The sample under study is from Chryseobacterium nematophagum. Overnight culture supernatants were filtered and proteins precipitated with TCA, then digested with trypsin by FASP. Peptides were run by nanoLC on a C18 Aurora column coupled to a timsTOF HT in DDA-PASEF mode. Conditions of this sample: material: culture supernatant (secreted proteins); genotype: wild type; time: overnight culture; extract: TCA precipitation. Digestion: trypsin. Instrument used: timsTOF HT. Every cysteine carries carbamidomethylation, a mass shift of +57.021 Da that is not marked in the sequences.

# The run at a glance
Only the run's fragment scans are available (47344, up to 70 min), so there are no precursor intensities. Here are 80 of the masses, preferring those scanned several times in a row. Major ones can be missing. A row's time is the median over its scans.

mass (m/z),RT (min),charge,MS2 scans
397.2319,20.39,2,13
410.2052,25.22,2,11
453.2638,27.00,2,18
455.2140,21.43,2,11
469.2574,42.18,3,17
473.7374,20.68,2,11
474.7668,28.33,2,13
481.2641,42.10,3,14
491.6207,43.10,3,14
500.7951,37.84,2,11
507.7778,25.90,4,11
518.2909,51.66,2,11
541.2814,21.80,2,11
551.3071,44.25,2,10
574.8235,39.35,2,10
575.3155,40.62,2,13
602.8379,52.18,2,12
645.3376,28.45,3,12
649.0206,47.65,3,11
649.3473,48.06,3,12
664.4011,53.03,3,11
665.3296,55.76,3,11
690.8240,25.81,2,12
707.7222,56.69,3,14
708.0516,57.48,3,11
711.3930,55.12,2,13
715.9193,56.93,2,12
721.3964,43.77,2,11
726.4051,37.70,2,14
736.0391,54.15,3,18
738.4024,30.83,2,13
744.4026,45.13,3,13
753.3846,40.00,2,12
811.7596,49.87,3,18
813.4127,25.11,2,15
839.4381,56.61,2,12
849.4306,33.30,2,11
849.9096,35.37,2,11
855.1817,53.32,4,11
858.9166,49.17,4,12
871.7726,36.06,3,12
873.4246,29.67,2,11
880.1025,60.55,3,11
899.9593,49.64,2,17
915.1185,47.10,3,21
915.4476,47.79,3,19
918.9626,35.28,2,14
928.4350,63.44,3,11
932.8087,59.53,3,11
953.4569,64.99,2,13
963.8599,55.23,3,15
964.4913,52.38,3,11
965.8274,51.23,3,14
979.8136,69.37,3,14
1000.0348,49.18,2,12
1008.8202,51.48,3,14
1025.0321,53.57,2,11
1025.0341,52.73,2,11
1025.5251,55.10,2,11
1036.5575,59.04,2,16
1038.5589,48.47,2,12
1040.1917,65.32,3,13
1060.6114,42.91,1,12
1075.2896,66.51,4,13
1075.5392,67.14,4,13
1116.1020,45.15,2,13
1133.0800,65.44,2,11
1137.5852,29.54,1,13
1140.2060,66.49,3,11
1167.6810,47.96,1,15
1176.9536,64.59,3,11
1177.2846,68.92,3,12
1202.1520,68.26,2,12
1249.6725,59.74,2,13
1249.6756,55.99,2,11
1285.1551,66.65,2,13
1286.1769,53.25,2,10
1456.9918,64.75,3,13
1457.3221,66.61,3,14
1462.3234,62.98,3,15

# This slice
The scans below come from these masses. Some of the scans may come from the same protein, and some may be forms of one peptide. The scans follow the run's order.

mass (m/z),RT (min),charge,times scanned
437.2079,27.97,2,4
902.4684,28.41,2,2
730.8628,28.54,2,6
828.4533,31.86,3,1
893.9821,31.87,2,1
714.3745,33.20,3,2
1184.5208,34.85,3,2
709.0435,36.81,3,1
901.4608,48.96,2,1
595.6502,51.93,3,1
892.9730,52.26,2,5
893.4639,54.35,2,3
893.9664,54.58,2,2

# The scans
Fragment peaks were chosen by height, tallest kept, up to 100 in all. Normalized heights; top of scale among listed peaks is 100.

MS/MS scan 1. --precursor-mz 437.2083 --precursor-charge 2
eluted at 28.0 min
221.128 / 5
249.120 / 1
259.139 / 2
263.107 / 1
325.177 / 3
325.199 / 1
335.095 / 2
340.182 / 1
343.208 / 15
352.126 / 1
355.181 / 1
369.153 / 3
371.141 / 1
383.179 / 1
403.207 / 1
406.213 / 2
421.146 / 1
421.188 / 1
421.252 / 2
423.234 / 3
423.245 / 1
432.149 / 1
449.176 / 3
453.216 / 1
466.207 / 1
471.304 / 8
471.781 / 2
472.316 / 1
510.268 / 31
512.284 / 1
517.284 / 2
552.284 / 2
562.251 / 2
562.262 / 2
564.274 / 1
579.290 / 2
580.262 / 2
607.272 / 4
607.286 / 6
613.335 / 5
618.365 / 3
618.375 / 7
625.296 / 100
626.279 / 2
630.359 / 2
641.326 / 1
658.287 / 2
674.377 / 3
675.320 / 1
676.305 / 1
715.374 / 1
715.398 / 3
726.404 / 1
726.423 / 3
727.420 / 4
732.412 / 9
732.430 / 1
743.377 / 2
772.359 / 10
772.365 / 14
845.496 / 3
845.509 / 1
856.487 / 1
Annotation: y3 +FTR 423.23 | y4 +S 510.27 | y5 +D 625.30 | y6 +F 772.37 | b2 +TF 249.12 | y2-NH3 259.14 | y3-NH3 406.21 | y5-H2O 607.29 | a2 221.13
Sequences that fit:
* TFDSFTR (strong, 95%)
Protein: Streptolysin O (D1632_04105, A0A3M7LGB3)

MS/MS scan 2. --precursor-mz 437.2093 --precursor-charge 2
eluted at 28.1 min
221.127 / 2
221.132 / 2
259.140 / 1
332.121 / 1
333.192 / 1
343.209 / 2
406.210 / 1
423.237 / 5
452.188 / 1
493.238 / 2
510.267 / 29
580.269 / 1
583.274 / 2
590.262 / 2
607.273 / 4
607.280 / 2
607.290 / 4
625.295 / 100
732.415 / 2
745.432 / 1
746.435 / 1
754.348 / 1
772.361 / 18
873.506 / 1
The same precursor as scan 1 and at about the same time. Recurring here: that scan's y3, y4, y5 and y6.
Annotation: y3 +FTR 423.24 | y4 +S 510.27 | y5 +D 625.30 | y6 +F 772.36 | y2-NH3 259.14 | y3-NH3 406.21 | y4-NH3 493.24 | y5-H2O 607.28 | y6-H2O 754.35 | a2 221.13
Sequences that fit:
* TFDSFTR (very strong, 99%)
Protein: Streptolysin O (D1632_04105, A0A3M7LGB3)

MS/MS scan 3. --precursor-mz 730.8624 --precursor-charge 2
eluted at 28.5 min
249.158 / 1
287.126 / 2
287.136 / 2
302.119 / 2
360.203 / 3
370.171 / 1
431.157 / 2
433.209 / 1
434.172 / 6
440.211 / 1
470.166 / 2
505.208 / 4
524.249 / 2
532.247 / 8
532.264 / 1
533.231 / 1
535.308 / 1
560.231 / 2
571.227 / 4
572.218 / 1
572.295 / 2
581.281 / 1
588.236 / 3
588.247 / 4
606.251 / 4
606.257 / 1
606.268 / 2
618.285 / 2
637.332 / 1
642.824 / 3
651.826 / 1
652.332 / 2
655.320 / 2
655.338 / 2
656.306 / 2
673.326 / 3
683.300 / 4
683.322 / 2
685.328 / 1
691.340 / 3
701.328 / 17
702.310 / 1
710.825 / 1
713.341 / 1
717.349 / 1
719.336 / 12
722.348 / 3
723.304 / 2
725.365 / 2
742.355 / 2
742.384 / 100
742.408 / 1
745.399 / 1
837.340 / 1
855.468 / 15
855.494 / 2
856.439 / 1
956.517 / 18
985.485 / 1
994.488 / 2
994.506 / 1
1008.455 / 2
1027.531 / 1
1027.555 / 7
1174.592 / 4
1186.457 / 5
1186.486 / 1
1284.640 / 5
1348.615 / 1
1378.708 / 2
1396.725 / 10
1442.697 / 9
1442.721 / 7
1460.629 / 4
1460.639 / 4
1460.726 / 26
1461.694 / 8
Annotation: y3 +QGR 360.20 | y5 +GD 532.25 | y7 +PI 742.38 | y8 +I 855.47 | y9 +T 956.52 | y10 +A 1027.56 | y11 +M(ox) 1174.59 | y12²⁺ +Q 651.83 | b3 +TGQ 287.14 | b4 +M(ox) 434.17 | b5 +A 505.21 | b6 +T 606.26 | b7 +I 719.34 | y7-NH3 725.37 | y12-H2O 1284.64 | y12-H2O²⁺ 642.82 | b4-CH4SO 370.17 | b6-H2O 588.25 | b7-CH4SO 655.34 | b7-H2O 701.33 | b7-NH3 702.31 | prec-NH3²⁺ 722.35 | prec 1460.73 | int. M(ox)ATI 433.21
Sequences that fit:
* TGQM(ox)ATIPIGDQGR (very strong, 99%)
Protein: Streptolysin O (D1632_04105, A0A3M7LGB3)

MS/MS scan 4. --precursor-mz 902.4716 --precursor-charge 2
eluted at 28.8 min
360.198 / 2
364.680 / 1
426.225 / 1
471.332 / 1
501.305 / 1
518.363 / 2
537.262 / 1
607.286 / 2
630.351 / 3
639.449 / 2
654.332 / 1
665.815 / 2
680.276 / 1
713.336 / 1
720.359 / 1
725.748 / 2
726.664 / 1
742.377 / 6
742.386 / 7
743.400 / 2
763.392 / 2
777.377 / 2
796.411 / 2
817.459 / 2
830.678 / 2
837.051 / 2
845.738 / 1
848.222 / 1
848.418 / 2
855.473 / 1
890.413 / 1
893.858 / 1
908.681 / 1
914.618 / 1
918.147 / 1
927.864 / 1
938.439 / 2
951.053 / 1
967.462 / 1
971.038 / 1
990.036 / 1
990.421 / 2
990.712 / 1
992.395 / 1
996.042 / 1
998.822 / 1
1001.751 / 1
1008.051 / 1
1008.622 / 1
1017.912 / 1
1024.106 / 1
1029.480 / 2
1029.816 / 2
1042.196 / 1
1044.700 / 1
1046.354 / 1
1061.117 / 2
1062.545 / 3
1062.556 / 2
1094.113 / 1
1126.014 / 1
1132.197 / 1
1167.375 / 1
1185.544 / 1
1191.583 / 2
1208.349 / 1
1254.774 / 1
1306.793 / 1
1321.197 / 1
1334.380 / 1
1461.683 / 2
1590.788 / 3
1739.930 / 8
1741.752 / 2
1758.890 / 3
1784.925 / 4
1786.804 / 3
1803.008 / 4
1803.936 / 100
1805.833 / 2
Relative to scan 3, the neutral mass is about 343.22 Da heavier. Recurring here: scan 3's y3, y7 and y8. Shifted by that mass: scan 3's b3 to 630.35 (b6 here), b4 to 777.38 (b7 here), b5 to 848.42 (b8 here), b7 to 1062.55 (b10 here).
Annotation: y3 +QGR 360.20 | y7 742.39 | y8 +I 855.47 | y14 1461.68 | b5 501.31 | b6 +Q(deam) 630.35 | b7 +M(ox) 777.38 | b8 +A 848.42 | b10 +TI 1062.55 | prec 1803.94
Sequences that fit:
* TIKTGQ(deam)M(ox)ATIPIGDQGR (moderate, 65%)
Protein: Streptolysin O (D1632_04105, A0A3M7LGB3), if the peptide is right

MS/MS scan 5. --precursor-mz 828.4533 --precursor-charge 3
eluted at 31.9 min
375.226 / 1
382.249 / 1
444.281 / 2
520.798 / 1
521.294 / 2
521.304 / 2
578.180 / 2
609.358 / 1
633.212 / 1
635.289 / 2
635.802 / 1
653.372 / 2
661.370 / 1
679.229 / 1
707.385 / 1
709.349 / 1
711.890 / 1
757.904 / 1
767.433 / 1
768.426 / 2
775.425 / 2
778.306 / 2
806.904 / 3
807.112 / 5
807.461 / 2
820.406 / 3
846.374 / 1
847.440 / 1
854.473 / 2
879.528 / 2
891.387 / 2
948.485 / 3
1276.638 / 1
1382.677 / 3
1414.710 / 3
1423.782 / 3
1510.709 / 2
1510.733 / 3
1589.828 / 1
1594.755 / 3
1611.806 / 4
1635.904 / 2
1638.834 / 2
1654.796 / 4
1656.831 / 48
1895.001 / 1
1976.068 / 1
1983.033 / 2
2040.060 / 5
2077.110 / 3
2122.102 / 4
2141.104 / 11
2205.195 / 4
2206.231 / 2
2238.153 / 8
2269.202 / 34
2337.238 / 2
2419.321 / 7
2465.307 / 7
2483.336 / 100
Annotation: y3 +EVK 375.23 | y9²⁺ 520.80 | y13²⁺ 711.89 | y14²⁺ +I 768.43 | y16²⁺ +AT 854.47 | y18 +QM(ox) 1983.03 | y19 +G 2040.06 | y20 +T 2141.10 | y21 +K 2269.20 | b4 444.28 | b8 847.44 | b9 +T 948.49 | b21 2238.15 | b22 +V 2337.24 | y19-CH4SO 1976.07 | y20-CH4SO 2077.11 | y21-CH4SO 2205.20 | b16-NH3 1611.81 | prec-CH4SO³⁺ 807.11 | prec 2483.34 | y9²⁺ iso1 521.29 | y9²⁺ iso1 521.30
Sequences that fit:
* TIKTGQM(ox)ATIPIGDQGRNPIEVK (very strong, 99%)
Protein: Streptolysin O (D1632_04105, A0A3M7LGB3)

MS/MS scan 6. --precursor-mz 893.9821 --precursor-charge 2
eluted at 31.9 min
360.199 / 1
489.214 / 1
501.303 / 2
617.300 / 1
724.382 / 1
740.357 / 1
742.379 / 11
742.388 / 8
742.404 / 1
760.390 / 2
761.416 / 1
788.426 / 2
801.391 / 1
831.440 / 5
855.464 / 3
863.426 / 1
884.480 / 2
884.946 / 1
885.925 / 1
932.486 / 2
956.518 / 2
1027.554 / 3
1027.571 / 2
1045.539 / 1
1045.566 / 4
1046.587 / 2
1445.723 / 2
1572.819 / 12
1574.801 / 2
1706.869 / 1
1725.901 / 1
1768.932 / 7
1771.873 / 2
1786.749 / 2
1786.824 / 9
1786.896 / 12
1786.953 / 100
Against scan 3, this peptide measures about 326.24 Da heavier. Shared peaks include scan 3's y3, y7, y8, y9 and y10. Shifted by that mass: that scan's b5 to 831.44 (b8 here), b6 to 932.49 (b9 here), b7 to 1045.57 (b10 here).
Annotation: y3 +QGR 360.20 | y7 742.39 | y8 +I 855.46 | y9 +T 956.52 | y10 +A 1027.55 | y15 1572.82 | b5 501.30 | b7 +QM 760.39 | b8 +A 831.44 | b9 +T 932.49 | b10 +I 1045.57 | y7-H2O 724.38 | prec 1786.95
Sequences that fit:
* TIKTGQMATIPIGDQGR (strong, 90%)
Protein: Streptolysin O (D1632_04105, A0A3M7LGB3)

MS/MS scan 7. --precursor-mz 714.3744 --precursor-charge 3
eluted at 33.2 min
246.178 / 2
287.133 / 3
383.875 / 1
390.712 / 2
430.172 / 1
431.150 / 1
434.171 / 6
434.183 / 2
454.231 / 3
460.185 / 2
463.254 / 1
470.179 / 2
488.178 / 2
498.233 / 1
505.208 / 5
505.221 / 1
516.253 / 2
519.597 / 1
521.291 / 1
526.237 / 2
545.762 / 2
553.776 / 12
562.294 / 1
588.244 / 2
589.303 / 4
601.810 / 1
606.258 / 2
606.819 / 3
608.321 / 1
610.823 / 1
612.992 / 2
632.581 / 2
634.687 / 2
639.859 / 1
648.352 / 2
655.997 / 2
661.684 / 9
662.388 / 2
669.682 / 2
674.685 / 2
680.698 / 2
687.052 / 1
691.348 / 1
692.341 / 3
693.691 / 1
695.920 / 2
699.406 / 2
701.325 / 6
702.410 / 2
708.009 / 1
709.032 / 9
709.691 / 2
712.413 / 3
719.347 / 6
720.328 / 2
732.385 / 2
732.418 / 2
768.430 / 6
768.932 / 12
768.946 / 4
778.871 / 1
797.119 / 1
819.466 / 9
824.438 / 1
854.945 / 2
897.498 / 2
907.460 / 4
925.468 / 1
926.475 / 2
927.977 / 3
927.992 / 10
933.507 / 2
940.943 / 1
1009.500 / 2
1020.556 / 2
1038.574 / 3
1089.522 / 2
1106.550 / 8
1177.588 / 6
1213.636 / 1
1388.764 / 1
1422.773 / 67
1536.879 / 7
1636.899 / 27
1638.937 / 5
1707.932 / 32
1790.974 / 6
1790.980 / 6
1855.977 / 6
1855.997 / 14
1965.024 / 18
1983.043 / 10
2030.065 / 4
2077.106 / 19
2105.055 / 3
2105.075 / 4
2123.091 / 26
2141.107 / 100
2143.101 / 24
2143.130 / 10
Relative to scan 5, this peptide measures about 342.24 Da lighter. Recurring here: that scan's y14²⁺ and y18. Moved by the same mass: that scan's b8 to 505.21 (b5 here), b9 to 606.26 (b6 here).
Annotation: y2 +VK 246.18 | y6 699.41 | y11²⁺ 606.82 | y13 +PI 1422.77 | y14²⁺ +I 768.43 | y15 +T 1636.90 | y16 +A 1707.93 | y17²⁺ +M(ox) 927.99 | y18 +Q 1983.04 | y18³⁺ 661.68 | b3 +TGQ 287.13 | b4 +M(ox) 434.17 | b5 +A 505.21 | b6 +T 606.26 | b7 +I 719.35 | b15²⁺ 778.87 | y17-CH4SO 1790.98 | y18-H2O 1965.02 | b5-NH3 488.18 | b6-H2O 588.24 | b7-H2O 701.33 | a7 691.35 | prec 2141.11 | int. NPIE 454.23
Sequences that fit:
* TGQM(ox)ATIPIGDQGRNPIEVK (very strong, 99%)
Protein: Streptolysin O (D1632_04105, A0A3M7LGB3)

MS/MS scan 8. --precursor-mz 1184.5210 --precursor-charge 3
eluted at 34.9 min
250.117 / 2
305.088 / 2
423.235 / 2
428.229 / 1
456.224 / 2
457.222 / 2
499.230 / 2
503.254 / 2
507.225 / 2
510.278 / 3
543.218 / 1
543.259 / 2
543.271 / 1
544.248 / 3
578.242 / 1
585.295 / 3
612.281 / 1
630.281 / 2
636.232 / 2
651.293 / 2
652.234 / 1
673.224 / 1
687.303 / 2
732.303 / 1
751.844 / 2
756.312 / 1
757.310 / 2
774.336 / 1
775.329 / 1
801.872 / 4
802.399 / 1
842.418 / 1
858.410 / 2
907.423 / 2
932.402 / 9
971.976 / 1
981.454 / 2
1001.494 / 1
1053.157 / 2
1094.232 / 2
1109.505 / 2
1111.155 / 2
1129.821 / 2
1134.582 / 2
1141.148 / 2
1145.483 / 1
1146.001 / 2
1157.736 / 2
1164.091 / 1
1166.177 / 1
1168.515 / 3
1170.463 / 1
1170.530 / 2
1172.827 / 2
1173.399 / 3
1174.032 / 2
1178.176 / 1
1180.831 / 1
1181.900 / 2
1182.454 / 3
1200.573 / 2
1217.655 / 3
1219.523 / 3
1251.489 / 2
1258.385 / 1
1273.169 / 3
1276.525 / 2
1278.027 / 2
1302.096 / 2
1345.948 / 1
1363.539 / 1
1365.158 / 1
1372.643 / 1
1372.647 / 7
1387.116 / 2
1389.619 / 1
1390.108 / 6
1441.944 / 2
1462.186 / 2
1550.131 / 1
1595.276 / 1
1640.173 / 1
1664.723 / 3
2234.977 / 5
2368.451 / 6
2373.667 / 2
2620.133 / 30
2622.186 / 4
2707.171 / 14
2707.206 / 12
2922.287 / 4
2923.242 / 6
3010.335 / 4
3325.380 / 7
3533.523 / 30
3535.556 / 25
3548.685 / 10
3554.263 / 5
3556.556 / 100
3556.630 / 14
Annotation: y3 +FTR 423.24 | y8 1001.49 | y11 +NQE 1372.65 | y13²⁺ +TE 801.87 | y14²⁺ +I 858.41 | y22 2620.13 | y23 +S 2707.17 | y24²⁺ +A 1389.62 | y26 +GS 2922.29 | b4 456.22 | b5 +S 543.26 | b6 +S 630.28 | b7 +G 687.30 | b8 +S 774.34 | b10 +AS 932.40 | y15-NH3²⁺ 907.42 | b6-H2O 612.28 | b8-H2O 756.31 | b8-NH3 757.31
Sequences that fit:
* INNNSSGSASPSTTNCEDITENQEKTFDSFTR (strong, 90%)
Protein: Streptolysin O (D1632_04105, A0A3M7LGB3)

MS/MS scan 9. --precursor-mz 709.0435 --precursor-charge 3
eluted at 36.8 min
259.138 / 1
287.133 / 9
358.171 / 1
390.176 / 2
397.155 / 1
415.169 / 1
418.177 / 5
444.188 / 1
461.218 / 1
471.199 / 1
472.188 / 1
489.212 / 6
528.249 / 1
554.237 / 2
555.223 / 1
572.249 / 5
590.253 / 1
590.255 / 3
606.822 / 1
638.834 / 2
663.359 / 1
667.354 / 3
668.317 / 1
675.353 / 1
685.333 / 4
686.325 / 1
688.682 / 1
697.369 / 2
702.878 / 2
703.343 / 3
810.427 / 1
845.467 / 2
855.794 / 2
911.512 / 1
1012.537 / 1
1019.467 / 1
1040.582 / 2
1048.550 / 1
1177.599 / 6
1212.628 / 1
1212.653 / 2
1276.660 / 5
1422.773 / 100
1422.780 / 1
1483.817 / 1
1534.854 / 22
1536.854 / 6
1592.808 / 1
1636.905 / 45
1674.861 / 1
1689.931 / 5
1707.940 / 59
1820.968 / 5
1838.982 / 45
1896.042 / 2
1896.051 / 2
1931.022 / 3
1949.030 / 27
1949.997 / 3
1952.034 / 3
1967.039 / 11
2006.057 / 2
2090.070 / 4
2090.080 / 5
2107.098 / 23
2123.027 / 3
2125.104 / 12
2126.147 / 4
Against scan 7, the neutral mass is about 15.99 Da lighter. Recurring here: scan 7's b3, y11²⁺, y13, y15 and y16. Moved by the same mass: that scan's b4 to 418.18, b5 to 489.21, b6 to 590.26, b7 to 703.34, y18 to 1967.04.
Annotation: y9 1040.58 | y11 +GD 1212.63 | y11²⁺ 606.82 | y12²⁺ +I 663.36 | y13 +P 1422.77 | y15 +TI 1636.91 | y16 +A 1707.94 | y17 +M 1838.98 | y18 +Q 1967.04 | y19²⁺ +G 1012.54 | b3 +TGQ 287.13 | b4 +M 418.18 | b5 +A 489.21 | b6 +T 590.26 | b7 +I 703.34 | y13-H2O²⁺ 702.88 | y15-NH3²⁺ 810.43 | y16-H2O 1689.93 | y16-H2O²⁺ 845.47 | y17-H2O 1820.97 | y18-H2O 1949.03 | y18-NH3 1950.00 | y19-H2O 2006.06 | b5-H2O 471.20 | b5-NH3 472.19 | b6-H2O 572.25 | b7-H2O 685.33 | b7-NH3 686.33 | a3 259.14 | a5 461.22 | a7 675.35 | prec 2125.10
Sequences that fit:
* TGQMATIPIGDQGRNPIEVK (very strong, 99%)
Protein: Streptolysin O (D1632_04105, A0A3M7LGB3)

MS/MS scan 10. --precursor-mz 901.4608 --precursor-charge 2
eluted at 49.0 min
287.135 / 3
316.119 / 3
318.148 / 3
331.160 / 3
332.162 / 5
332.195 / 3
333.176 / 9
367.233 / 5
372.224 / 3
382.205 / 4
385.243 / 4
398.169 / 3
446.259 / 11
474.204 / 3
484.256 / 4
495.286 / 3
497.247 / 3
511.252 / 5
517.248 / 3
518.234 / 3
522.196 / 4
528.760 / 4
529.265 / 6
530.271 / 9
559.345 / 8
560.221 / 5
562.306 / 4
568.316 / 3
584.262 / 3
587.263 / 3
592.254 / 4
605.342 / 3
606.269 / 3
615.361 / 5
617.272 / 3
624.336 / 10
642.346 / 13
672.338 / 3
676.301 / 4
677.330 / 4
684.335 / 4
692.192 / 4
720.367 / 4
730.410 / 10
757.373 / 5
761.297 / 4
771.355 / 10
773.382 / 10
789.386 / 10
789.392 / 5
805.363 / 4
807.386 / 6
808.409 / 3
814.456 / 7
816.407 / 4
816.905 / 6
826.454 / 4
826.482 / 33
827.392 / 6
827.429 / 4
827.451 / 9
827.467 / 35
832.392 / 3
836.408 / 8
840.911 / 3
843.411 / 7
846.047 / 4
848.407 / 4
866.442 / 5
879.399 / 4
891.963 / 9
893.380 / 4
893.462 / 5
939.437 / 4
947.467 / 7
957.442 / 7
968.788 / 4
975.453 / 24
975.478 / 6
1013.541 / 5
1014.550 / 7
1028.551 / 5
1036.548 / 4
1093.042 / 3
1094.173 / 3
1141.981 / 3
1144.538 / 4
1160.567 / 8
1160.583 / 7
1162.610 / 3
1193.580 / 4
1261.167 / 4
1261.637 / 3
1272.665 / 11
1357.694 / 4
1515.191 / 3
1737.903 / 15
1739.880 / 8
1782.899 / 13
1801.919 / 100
Annotation: y3 +Q(deam)GK 333.18 | y4 +I 446.26 | y5 +I 559.35 | y7 +GN 730.41 | y8 +P 827.47 | y9 +W 1013.54 | y10 +M(ox) 1160.58 | y15²⁺ 816.41 | b6 529.27 | b7 +L 642.35 | b8 +M(ox) 789.39 | b9 +W 975.45 | y14-NH3²⁺ 757.37 | y16-NH3²⁺ 836.41 | b5-H2O 382.21 | b6-H2O 511.25 | b7-H2O 624.34 | b8-H2O 771.36 | b9-H2O 957.44 | a9 947.47 | prec 1801.92 | int. GTGA 287.14 | y15²⁺ iso1 816.91 | y9 iso1 1014.55
Sequences that fit:
* LGTGAELM(ox)WPGNIIQ(deam)GK (strong, 90%)
Protein: Streptolysin O (D1632_04105, A0A3M7LGB3)

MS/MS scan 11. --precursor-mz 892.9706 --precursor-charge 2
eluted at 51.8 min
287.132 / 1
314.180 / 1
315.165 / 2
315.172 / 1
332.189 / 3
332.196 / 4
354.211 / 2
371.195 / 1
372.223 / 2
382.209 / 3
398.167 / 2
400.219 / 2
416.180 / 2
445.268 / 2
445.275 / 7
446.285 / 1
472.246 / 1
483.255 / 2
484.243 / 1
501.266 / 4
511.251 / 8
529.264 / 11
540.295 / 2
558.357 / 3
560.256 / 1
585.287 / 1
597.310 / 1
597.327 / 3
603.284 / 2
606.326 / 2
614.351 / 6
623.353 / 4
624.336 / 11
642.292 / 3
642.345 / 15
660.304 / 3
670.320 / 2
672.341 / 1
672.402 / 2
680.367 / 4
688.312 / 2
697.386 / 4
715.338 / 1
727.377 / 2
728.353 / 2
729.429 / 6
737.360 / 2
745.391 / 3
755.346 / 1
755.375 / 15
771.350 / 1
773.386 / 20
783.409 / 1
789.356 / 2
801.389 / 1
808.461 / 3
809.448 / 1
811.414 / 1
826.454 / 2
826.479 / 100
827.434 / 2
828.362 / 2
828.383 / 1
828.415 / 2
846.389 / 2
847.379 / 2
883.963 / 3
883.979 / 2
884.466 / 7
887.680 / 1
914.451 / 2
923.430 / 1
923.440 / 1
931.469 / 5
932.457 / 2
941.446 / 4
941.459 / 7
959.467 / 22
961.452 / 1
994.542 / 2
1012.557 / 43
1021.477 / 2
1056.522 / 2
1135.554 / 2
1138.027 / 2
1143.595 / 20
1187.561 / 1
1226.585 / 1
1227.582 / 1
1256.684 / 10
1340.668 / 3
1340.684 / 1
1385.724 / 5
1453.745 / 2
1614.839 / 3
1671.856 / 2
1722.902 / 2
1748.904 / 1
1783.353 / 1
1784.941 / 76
Against scan 10, this peptide measures about 16.98 Da lighter. Shared peaks include scan 10's b6 and b7. Shifted by that mass: that scan's y10 to 1143.60.
Annotation: y3 +QGK 332.20 | y4 +I 445.28 | y5 +I 558.36 | y6 +N 672.40 | y7 +G 729.43 | y8 +P 826.48 | y9 +W 1012.56 | y10 +M 1143.60 | y11 +L 1256.68 | y12 +E 1385.72 | y15 +TGA 1614.84 | y16 +G 1671.86 | b5 400.22 | b6 +E 529.26 | b7 +L 642.35 | b8 +M 773.39 | b9 +W 959.47 | b10 +P 1056.52 | b12 +GN 1227.58 | b13 +I 1340.67 | b14 +I 1453.75 | y3-H2O 314.18 | y3-NH3 315.17 | y8-NH3 809.45 | y16-H2O²⁺ 827.43 | b5-H2O 382.21 | b6-H2O 511.25 | b7-H2O 624.34 | b8-H2O 755.38 | b9-H2O 941.46 | a5 372.22 | a6 501.27 | a7 614.35 | a8 745.39 | a9 931.47 | prec-H2O²⁺ 883.96 | prec-NH3²⁺ 884.47 | prec 1784.94 | int. GAEL 371.20 | int. ELMW 560.26 | int. PGNIIQ 623.35
Sequences that fit:
* LGTGAELMWPGNIIQGK (very strong, 99%)
Protein: Streptolysin O (D1632_04105, A0A3M7LGB3)

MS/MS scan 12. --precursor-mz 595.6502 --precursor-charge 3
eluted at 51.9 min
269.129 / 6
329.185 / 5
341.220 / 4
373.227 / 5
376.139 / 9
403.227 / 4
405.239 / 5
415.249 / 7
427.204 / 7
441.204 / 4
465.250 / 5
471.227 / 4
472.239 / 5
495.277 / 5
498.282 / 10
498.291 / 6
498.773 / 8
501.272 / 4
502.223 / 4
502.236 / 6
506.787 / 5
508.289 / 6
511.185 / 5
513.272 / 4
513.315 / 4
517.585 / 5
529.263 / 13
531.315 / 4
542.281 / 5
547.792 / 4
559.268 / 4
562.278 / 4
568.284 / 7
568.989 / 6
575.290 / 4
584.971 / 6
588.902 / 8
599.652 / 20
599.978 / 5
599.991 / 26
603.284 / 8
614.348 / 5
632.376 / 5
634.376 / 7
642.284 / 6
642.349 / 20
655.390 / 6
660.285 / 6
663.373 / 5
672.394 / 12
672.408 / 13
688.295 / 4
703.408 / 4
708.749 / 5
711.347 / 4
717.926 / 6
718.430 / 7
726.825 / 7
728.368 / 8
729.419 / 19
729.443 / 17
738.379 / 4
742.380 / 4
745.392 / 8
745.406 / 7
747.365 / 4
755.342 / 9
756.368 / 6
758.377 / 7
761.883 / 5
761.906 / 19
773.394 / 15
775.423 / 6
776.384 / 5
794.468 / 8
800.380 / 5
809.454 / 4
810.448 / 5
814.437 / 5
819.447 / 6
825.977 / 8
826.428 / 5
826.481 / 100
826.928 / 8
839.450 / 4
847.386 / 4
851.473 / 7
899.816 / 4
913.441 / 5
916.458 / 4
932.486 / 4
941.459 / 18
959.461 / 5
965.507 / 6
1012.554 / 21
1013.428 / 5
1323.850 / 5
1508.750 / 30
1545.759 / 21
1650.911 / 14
The same neutral mass as scan 11, at another charge and at about the same time. Shared peaks include that scan's b6, b7, b8, b9, y6, y7, y8 and y9.
Annotation: y6 672.41 | y7 +G 729.42 | y8 +P 826.48 | y9 +W 1012.55 | y9²⁺ 506.79 | b4 329.19 | b6 +AE 529.26 | b7 +L 642.35 | b8 +M 773.39 | b9 +W 959.46 | y6-NH3 655.39 | y8-NH3 809.45 | b9-H2O 941.46 | a6 501.27 | a8 745.39 | int. NII 341.22
Sequences that fit:
* LGTGAELMWPGNIIQGK (strong, 90%)
Protein: Streptolysin O (D1632_04105, A0A3M7LGB3)

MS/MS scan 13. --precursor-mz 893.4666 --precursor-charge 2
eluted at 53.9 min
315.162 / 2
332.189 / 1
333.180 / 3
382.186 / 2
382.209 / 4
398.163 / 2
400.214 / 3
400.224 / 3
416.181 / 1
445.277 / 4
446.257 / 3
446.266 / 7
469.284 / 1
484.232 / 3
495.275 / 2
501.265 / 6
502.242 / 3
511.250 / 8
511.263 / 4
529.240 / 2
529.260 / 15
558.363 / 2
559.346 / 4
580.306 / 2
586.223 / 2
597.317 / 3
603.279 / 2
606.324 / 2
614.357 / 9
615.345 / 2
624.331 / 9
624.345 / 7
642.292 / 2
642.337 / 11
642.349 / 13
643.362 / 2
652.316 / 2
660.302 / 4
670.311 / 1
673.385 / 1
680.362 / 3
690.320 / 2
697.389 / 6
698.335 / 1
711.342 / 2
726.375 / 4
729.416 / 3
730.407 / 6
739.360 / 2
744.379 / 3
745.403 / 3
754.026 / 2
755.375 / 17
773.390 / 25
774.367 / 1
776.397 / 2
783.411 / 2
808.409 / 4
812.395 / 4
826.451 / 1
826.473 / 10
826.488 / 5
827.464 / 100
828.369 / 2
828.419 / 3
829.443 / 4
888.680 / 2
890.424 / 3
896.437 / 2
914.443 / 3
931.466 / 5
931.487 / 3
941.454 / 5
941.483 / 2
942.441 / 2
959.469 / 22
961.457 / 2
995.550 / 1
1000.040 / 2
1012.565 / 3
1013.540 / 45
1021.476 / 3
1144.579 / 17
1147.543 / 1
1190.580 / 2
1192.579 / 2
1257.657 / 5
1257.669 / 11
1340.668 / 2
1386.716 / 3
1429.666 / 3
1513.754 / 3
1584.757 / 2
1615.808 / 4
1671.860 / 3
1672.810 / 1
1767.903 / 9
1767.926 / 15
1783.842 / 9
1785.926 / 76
Relative to scan 12, the neutral mass is about 0.99 Da heavier. The peaks in common include that scan's b6, b7, b8 and b9. Moved by the same mass: scan 12's y6 to 673.39, y7 to 730.41, y8 to 827.46, y9 to 1013.54.
Annotation: y3 +Q(deam)GK 333.18 | y4 +I 446.26 | y5 +I 559.35 | y6 +N 673.39 | y7 +G 730.41 | y8 +P 827.46 | y9 +W 1013.54 | y10 +M 1144.58 | y11 +L 1257.67 | y12 +E 1386.72 | y15 +TGA 1615.81 | y15²⁺ 808.41 | y16 +G 1672.81 | b5 400.22 | b6 +E 529.26 | b7 +L 642.35 | b8 +M 773.39 | b9 +W 959.47 | b13 1340.67 | y16-NH3²⁺ 828.42 | b5-H2O 382.21 | b6-H2O 511.25 | b7-H2O 624.33 | b8-H2O 755.38 | b9-H2O 941.45 | a6 501.27 | a9 931.47 | prec 1785.93
Sequences that fit:
* LGTGAELMWPGNIIQ(deam)GK (moderate, 80%)
* LGTGAELMWPGN(deam)IIQGK (very weak, 15%)
The doubt is over which residue is modified.
Protein: Streptolysin O (D1632_04105, A0A3M7LGB3)

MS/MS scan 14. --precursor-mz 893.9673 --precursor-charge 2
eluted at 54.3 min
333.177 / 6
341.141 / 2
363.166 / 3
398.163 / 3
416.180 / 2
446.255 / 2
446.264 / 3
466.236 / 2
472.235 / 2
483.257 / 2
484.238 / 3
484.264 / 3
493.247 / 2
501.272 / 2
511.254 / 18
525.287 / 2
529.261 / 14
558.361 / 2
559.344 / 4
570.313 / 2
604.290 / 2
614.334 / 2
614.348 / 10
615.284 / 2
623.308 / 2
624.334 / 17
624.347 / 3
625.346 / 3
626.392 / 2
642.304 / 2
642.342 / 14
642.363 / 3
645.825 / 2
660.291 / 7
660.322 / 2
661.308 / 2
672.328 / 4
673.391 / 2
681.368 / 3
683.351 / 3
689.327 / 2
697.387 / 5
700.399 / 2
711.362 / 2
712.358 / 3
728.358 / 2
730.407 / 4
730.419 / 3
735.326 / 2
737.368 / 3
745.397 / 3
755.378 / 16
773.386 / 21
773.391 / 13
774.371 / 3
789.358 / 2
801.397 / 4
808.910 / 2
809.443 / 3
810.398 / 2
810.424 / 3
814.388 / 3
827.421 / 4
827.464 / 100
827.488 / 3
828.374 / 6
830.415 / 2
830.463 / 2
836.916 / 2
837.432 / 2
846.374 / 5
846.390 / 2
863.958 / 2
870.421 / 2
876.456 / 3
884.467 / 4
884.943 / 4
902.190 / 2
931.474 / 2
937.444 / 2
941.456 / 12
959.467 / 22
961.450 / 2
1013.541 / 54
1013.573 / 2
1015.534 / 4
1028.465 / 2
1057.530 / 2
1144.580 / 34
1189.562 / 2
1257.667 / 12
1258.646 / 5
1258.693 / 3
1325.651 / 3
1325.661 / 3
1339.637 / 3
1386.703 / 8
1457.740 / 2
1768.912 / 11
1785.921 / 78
Annotation: y3 +Q(deam)GK 333.18 | y4 +I 446.26 | y5 +I 559.34 | y6 +N 673.39 | y7 +G 730.41 | y8 +P 827.46 | y9 +W 1013.54 | y10 +M 1144.58 | y11 +L 1257.67 | y12 +E 1386.70 | y13 +A 1457.74 | y16²⁺ +GTG 836.92 | b6 529.26 | b7 +L 642.34 | b8 +M 773.39 | b9 +W 959.47 | y8-NH3 810.42 | b6-H2O 511.25 | b7-H2O 624.33 | b8-H2O 755.38 | b9-H2O 941.46 | a7 614.35 | a9 931.47 | prec-H2O²⁺ 884.47 | prec-NH3²⁺ 884.94 | prec 1785.92
Sequences that fit:
* LGTGAELMWPGNIIQ(deam)GK at M+1 (strong, 90%)
Protein: Streptolysin O (D1632_04105, A0A3M7LGB3)

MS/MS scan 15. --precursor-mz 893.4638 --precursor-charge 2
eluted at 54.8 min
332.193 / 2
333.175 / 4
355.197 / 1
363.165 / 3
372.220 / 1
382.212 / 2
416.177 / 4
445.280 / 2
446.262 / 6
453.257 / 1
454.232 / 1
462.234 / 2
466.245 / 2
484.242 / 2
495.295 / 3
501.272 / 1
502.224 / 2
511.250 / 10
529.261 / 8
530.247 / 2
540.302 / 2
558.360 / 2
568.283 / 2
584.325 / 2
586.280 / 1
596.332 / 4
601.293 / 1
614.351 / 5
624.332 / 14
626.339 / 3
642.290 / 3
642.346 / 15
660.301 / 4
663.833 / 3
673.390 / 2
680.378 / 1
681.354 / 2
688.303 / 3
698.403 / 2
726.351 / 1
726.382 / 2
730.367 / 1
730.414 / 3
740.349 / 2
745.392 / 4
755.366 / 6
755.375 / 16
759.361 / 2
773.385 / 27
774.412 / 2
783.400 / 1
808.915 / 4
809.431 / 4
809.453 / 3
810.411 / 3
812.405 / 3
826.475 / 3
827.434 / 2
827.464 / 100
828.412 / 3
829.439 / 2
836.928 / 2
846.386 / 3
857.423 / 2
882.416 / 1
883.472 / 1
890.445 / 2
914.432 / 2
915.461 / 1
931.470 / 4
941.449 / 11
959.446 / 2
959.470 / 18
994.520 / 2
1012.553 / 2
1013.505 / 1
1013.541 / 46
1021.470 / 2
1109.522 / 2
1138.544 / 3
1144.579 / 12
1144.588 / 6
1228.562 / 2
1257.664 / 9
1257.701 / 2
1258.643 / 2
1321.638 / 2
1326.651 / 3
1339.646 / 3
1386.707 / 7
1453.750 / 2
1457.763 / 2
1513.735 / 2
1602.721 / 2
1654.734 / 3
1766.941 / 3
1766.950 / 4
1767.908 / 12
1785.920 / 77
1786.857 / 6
Compared with scan 12, the neutral mass is about 0.98 Da heavier. Shared peaks include that scan's b6, b7, b8 and b9. Shifted by that mass: scan 12's y6 to 673.39, y7 to 730.41, y8 to 827.46, y9 to 1013.54.
Annotation: y3 +QGK 332.19 | y4 +I 445.28 | y5 +I 558.36 | y6 +N(deam) 673.39 | y7 +G 730.41 | y8 +P 827.46 | y9 +W 1013.54 | y10 +M 1144.58 | y11 +L 1257.66 | y12 +E 1386.71 | y13 +A 1457.76 | y16²⁺ +GTG 836.93 | b6 529.26 | b7 +L 642.35 | b8 +M 773.39 | b9 +W 959.47 | b12 +PGN(deam) 1228.56 | y16-NH3²⁺ 828.41 | b5-H2O 382.21 | b6-H2O 511.25 | b7-H2O 624.33 | b8-H2O 755.38 | b9-H2O 941.45 | a7 614.35 | a8 745.39 | a9 931.47 | prec 1785.92
Sequences that fit:
* LGTGAELMWPGN(deam)IIQGK (weak, 55%)
* LGTGAELMWPGNIIQ(deam)GK (weak, 40%)
The doubt is over which residue is modified.
Protein: Streptolysin O (D1632_04105, A0A3M7LGB3)

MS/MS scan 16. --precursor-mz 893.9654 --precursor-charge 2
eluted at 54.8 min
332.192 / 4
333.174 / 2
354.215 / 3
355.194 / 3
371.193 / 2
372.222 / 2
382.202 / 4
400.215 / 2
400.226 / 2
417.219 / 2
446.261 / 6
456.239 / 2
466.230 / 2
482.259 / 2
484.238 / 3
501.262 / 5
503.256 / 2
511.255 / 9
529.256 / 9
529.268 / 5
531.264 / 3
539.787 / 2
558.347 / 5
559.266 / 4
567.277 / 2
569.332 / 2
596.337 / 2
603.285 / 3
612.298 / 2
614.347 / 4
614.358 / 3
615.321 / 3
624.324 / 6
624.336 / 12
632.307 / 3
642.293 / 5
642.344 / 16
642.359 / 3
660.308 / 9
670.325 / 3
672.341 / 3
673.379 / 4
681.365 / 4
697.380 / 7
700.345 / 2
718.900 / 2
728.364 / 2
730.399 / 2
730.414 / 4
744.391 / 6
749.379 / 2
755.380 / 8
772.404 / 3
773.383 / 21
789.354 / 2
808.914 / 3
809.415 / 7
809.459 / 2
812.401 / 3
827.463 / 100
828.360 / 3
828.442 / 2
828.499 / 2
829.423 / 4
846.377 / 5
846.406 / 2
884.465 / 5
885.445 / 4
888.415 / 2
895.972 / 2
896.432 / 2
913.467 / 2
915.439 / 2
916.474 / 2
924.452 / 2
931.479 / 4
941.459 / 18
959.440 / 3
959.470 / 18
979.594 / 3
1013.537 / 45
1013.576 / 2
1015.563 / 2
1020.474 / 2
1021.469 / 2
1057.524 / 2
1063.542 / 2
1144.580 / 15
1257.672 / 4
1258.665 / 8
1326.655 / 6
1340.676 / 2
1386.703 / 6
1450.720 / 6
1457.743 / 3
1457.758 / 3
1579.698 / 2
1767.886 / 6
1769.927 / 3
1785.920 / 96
Annotation: y3 +Q(deam)GK 333.17 | y4 +I 446.26 | y6 +NI 673.38 | y7 +G 730.41 | y8 +P 827.46 | y9 +W 1013.54 | y10 +M 1144.58 | y11 +L 1257.67 | y12 +E 1386.70 | y13 +A 1457.74 | b5 400.22 | b6 +E 529.26 | b7 +L 642.34 | b8 +M 773.38 | b9 +W 959.47 | b13 1340.68 | y14-NH3²⁺ 749.38 | b5-H2O 382.20 | b6-H2O 511.26 | b7-H2O 624.34 | b8-H2O 755.38 | b9-H2O 941.46 | a5 372.22 | a7 614.35 | prec-H2O²⁺ 884.47 | prec 1785.92 | int. GAEL 371.19 | y11 iso1 1258.67
Sequences that fit:
* LGTGAELMWPGNIIQ(deam)GK at M+1 (strong, 85%)
* LGTGAELMWPGN(deam)IIQGK at M+1 (very weak, 5%)
Protein: Streptolysin O (D1632_04105, A0A3M7LGB3)

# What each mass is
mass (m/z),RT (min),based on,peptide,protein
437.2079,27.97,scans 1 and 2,TFDSFTR,Streptolysin O (A0A3M7LGB3)
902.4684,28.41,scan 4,TIKTGQ(deam)M(ox)ATIPIGDQGR (uncertain),"Streptolysin O (A0A3M7LGB3), if the peptide is right"
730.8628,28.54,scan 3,TGQM(ox)ATIPIGDQGR,Streptolysin O (A0A3M7LGB3)
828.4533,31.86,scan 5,TIKTGQM(ox)ATIPIGDQGRNPIEVK,Streptolysin O (A0A3M7LGB3)
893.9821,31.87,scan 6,TIKTGQMATIPIGDQGR,Streptolysin O (A0A3M7LGB3)
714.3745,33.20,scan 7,TGQM(ox)ATIPIGDQGRNPIEVK,Streptolysin O (A0A3M7LGB3)
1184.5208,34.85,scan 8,INNNSSGSASPSTTNCEDITENQEKTFDSFTR,Streptolysin O (A0A3M7LGB3)
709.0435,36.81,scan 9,TGQMATIPIGDQGRNPIEVK,Streptolysin O (A0A3M7LGB3)
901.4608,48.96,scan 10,LGTGAELM(ox)WPGNIIQ(deam)GK,Streptolysin O (A0A3M7LGB3)
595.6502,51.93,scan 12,LGTGAELMWPGNIIQGK,Streptolysin O (A0A3M7LGB3)
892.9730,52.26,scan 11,LGTGAELMWPGNIIQGK,Streptolysin O (A0A3M7LGB3)
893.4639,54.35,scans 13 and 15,LGTGAELMWPGNIIQ(deam)GK (site uncertain),Streptolysin O (A0A3M7LGB3)
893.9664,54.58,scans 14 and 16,LGTGAELMWPGNIIQ(deam)GK at M+1,Streptolysin O (A0A3M7LGB3)

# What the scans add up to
- Scans 1, 2, 3, 5, 6, 7, 8, 9, 10, 11, 12, 13, 14, 15 and 16: 7 peptides of Streptolysin O (D1632_04105, A0A3M7LGB3). These scans cover residues 52-123 of its 531 residues. Scan 4 may belong here too.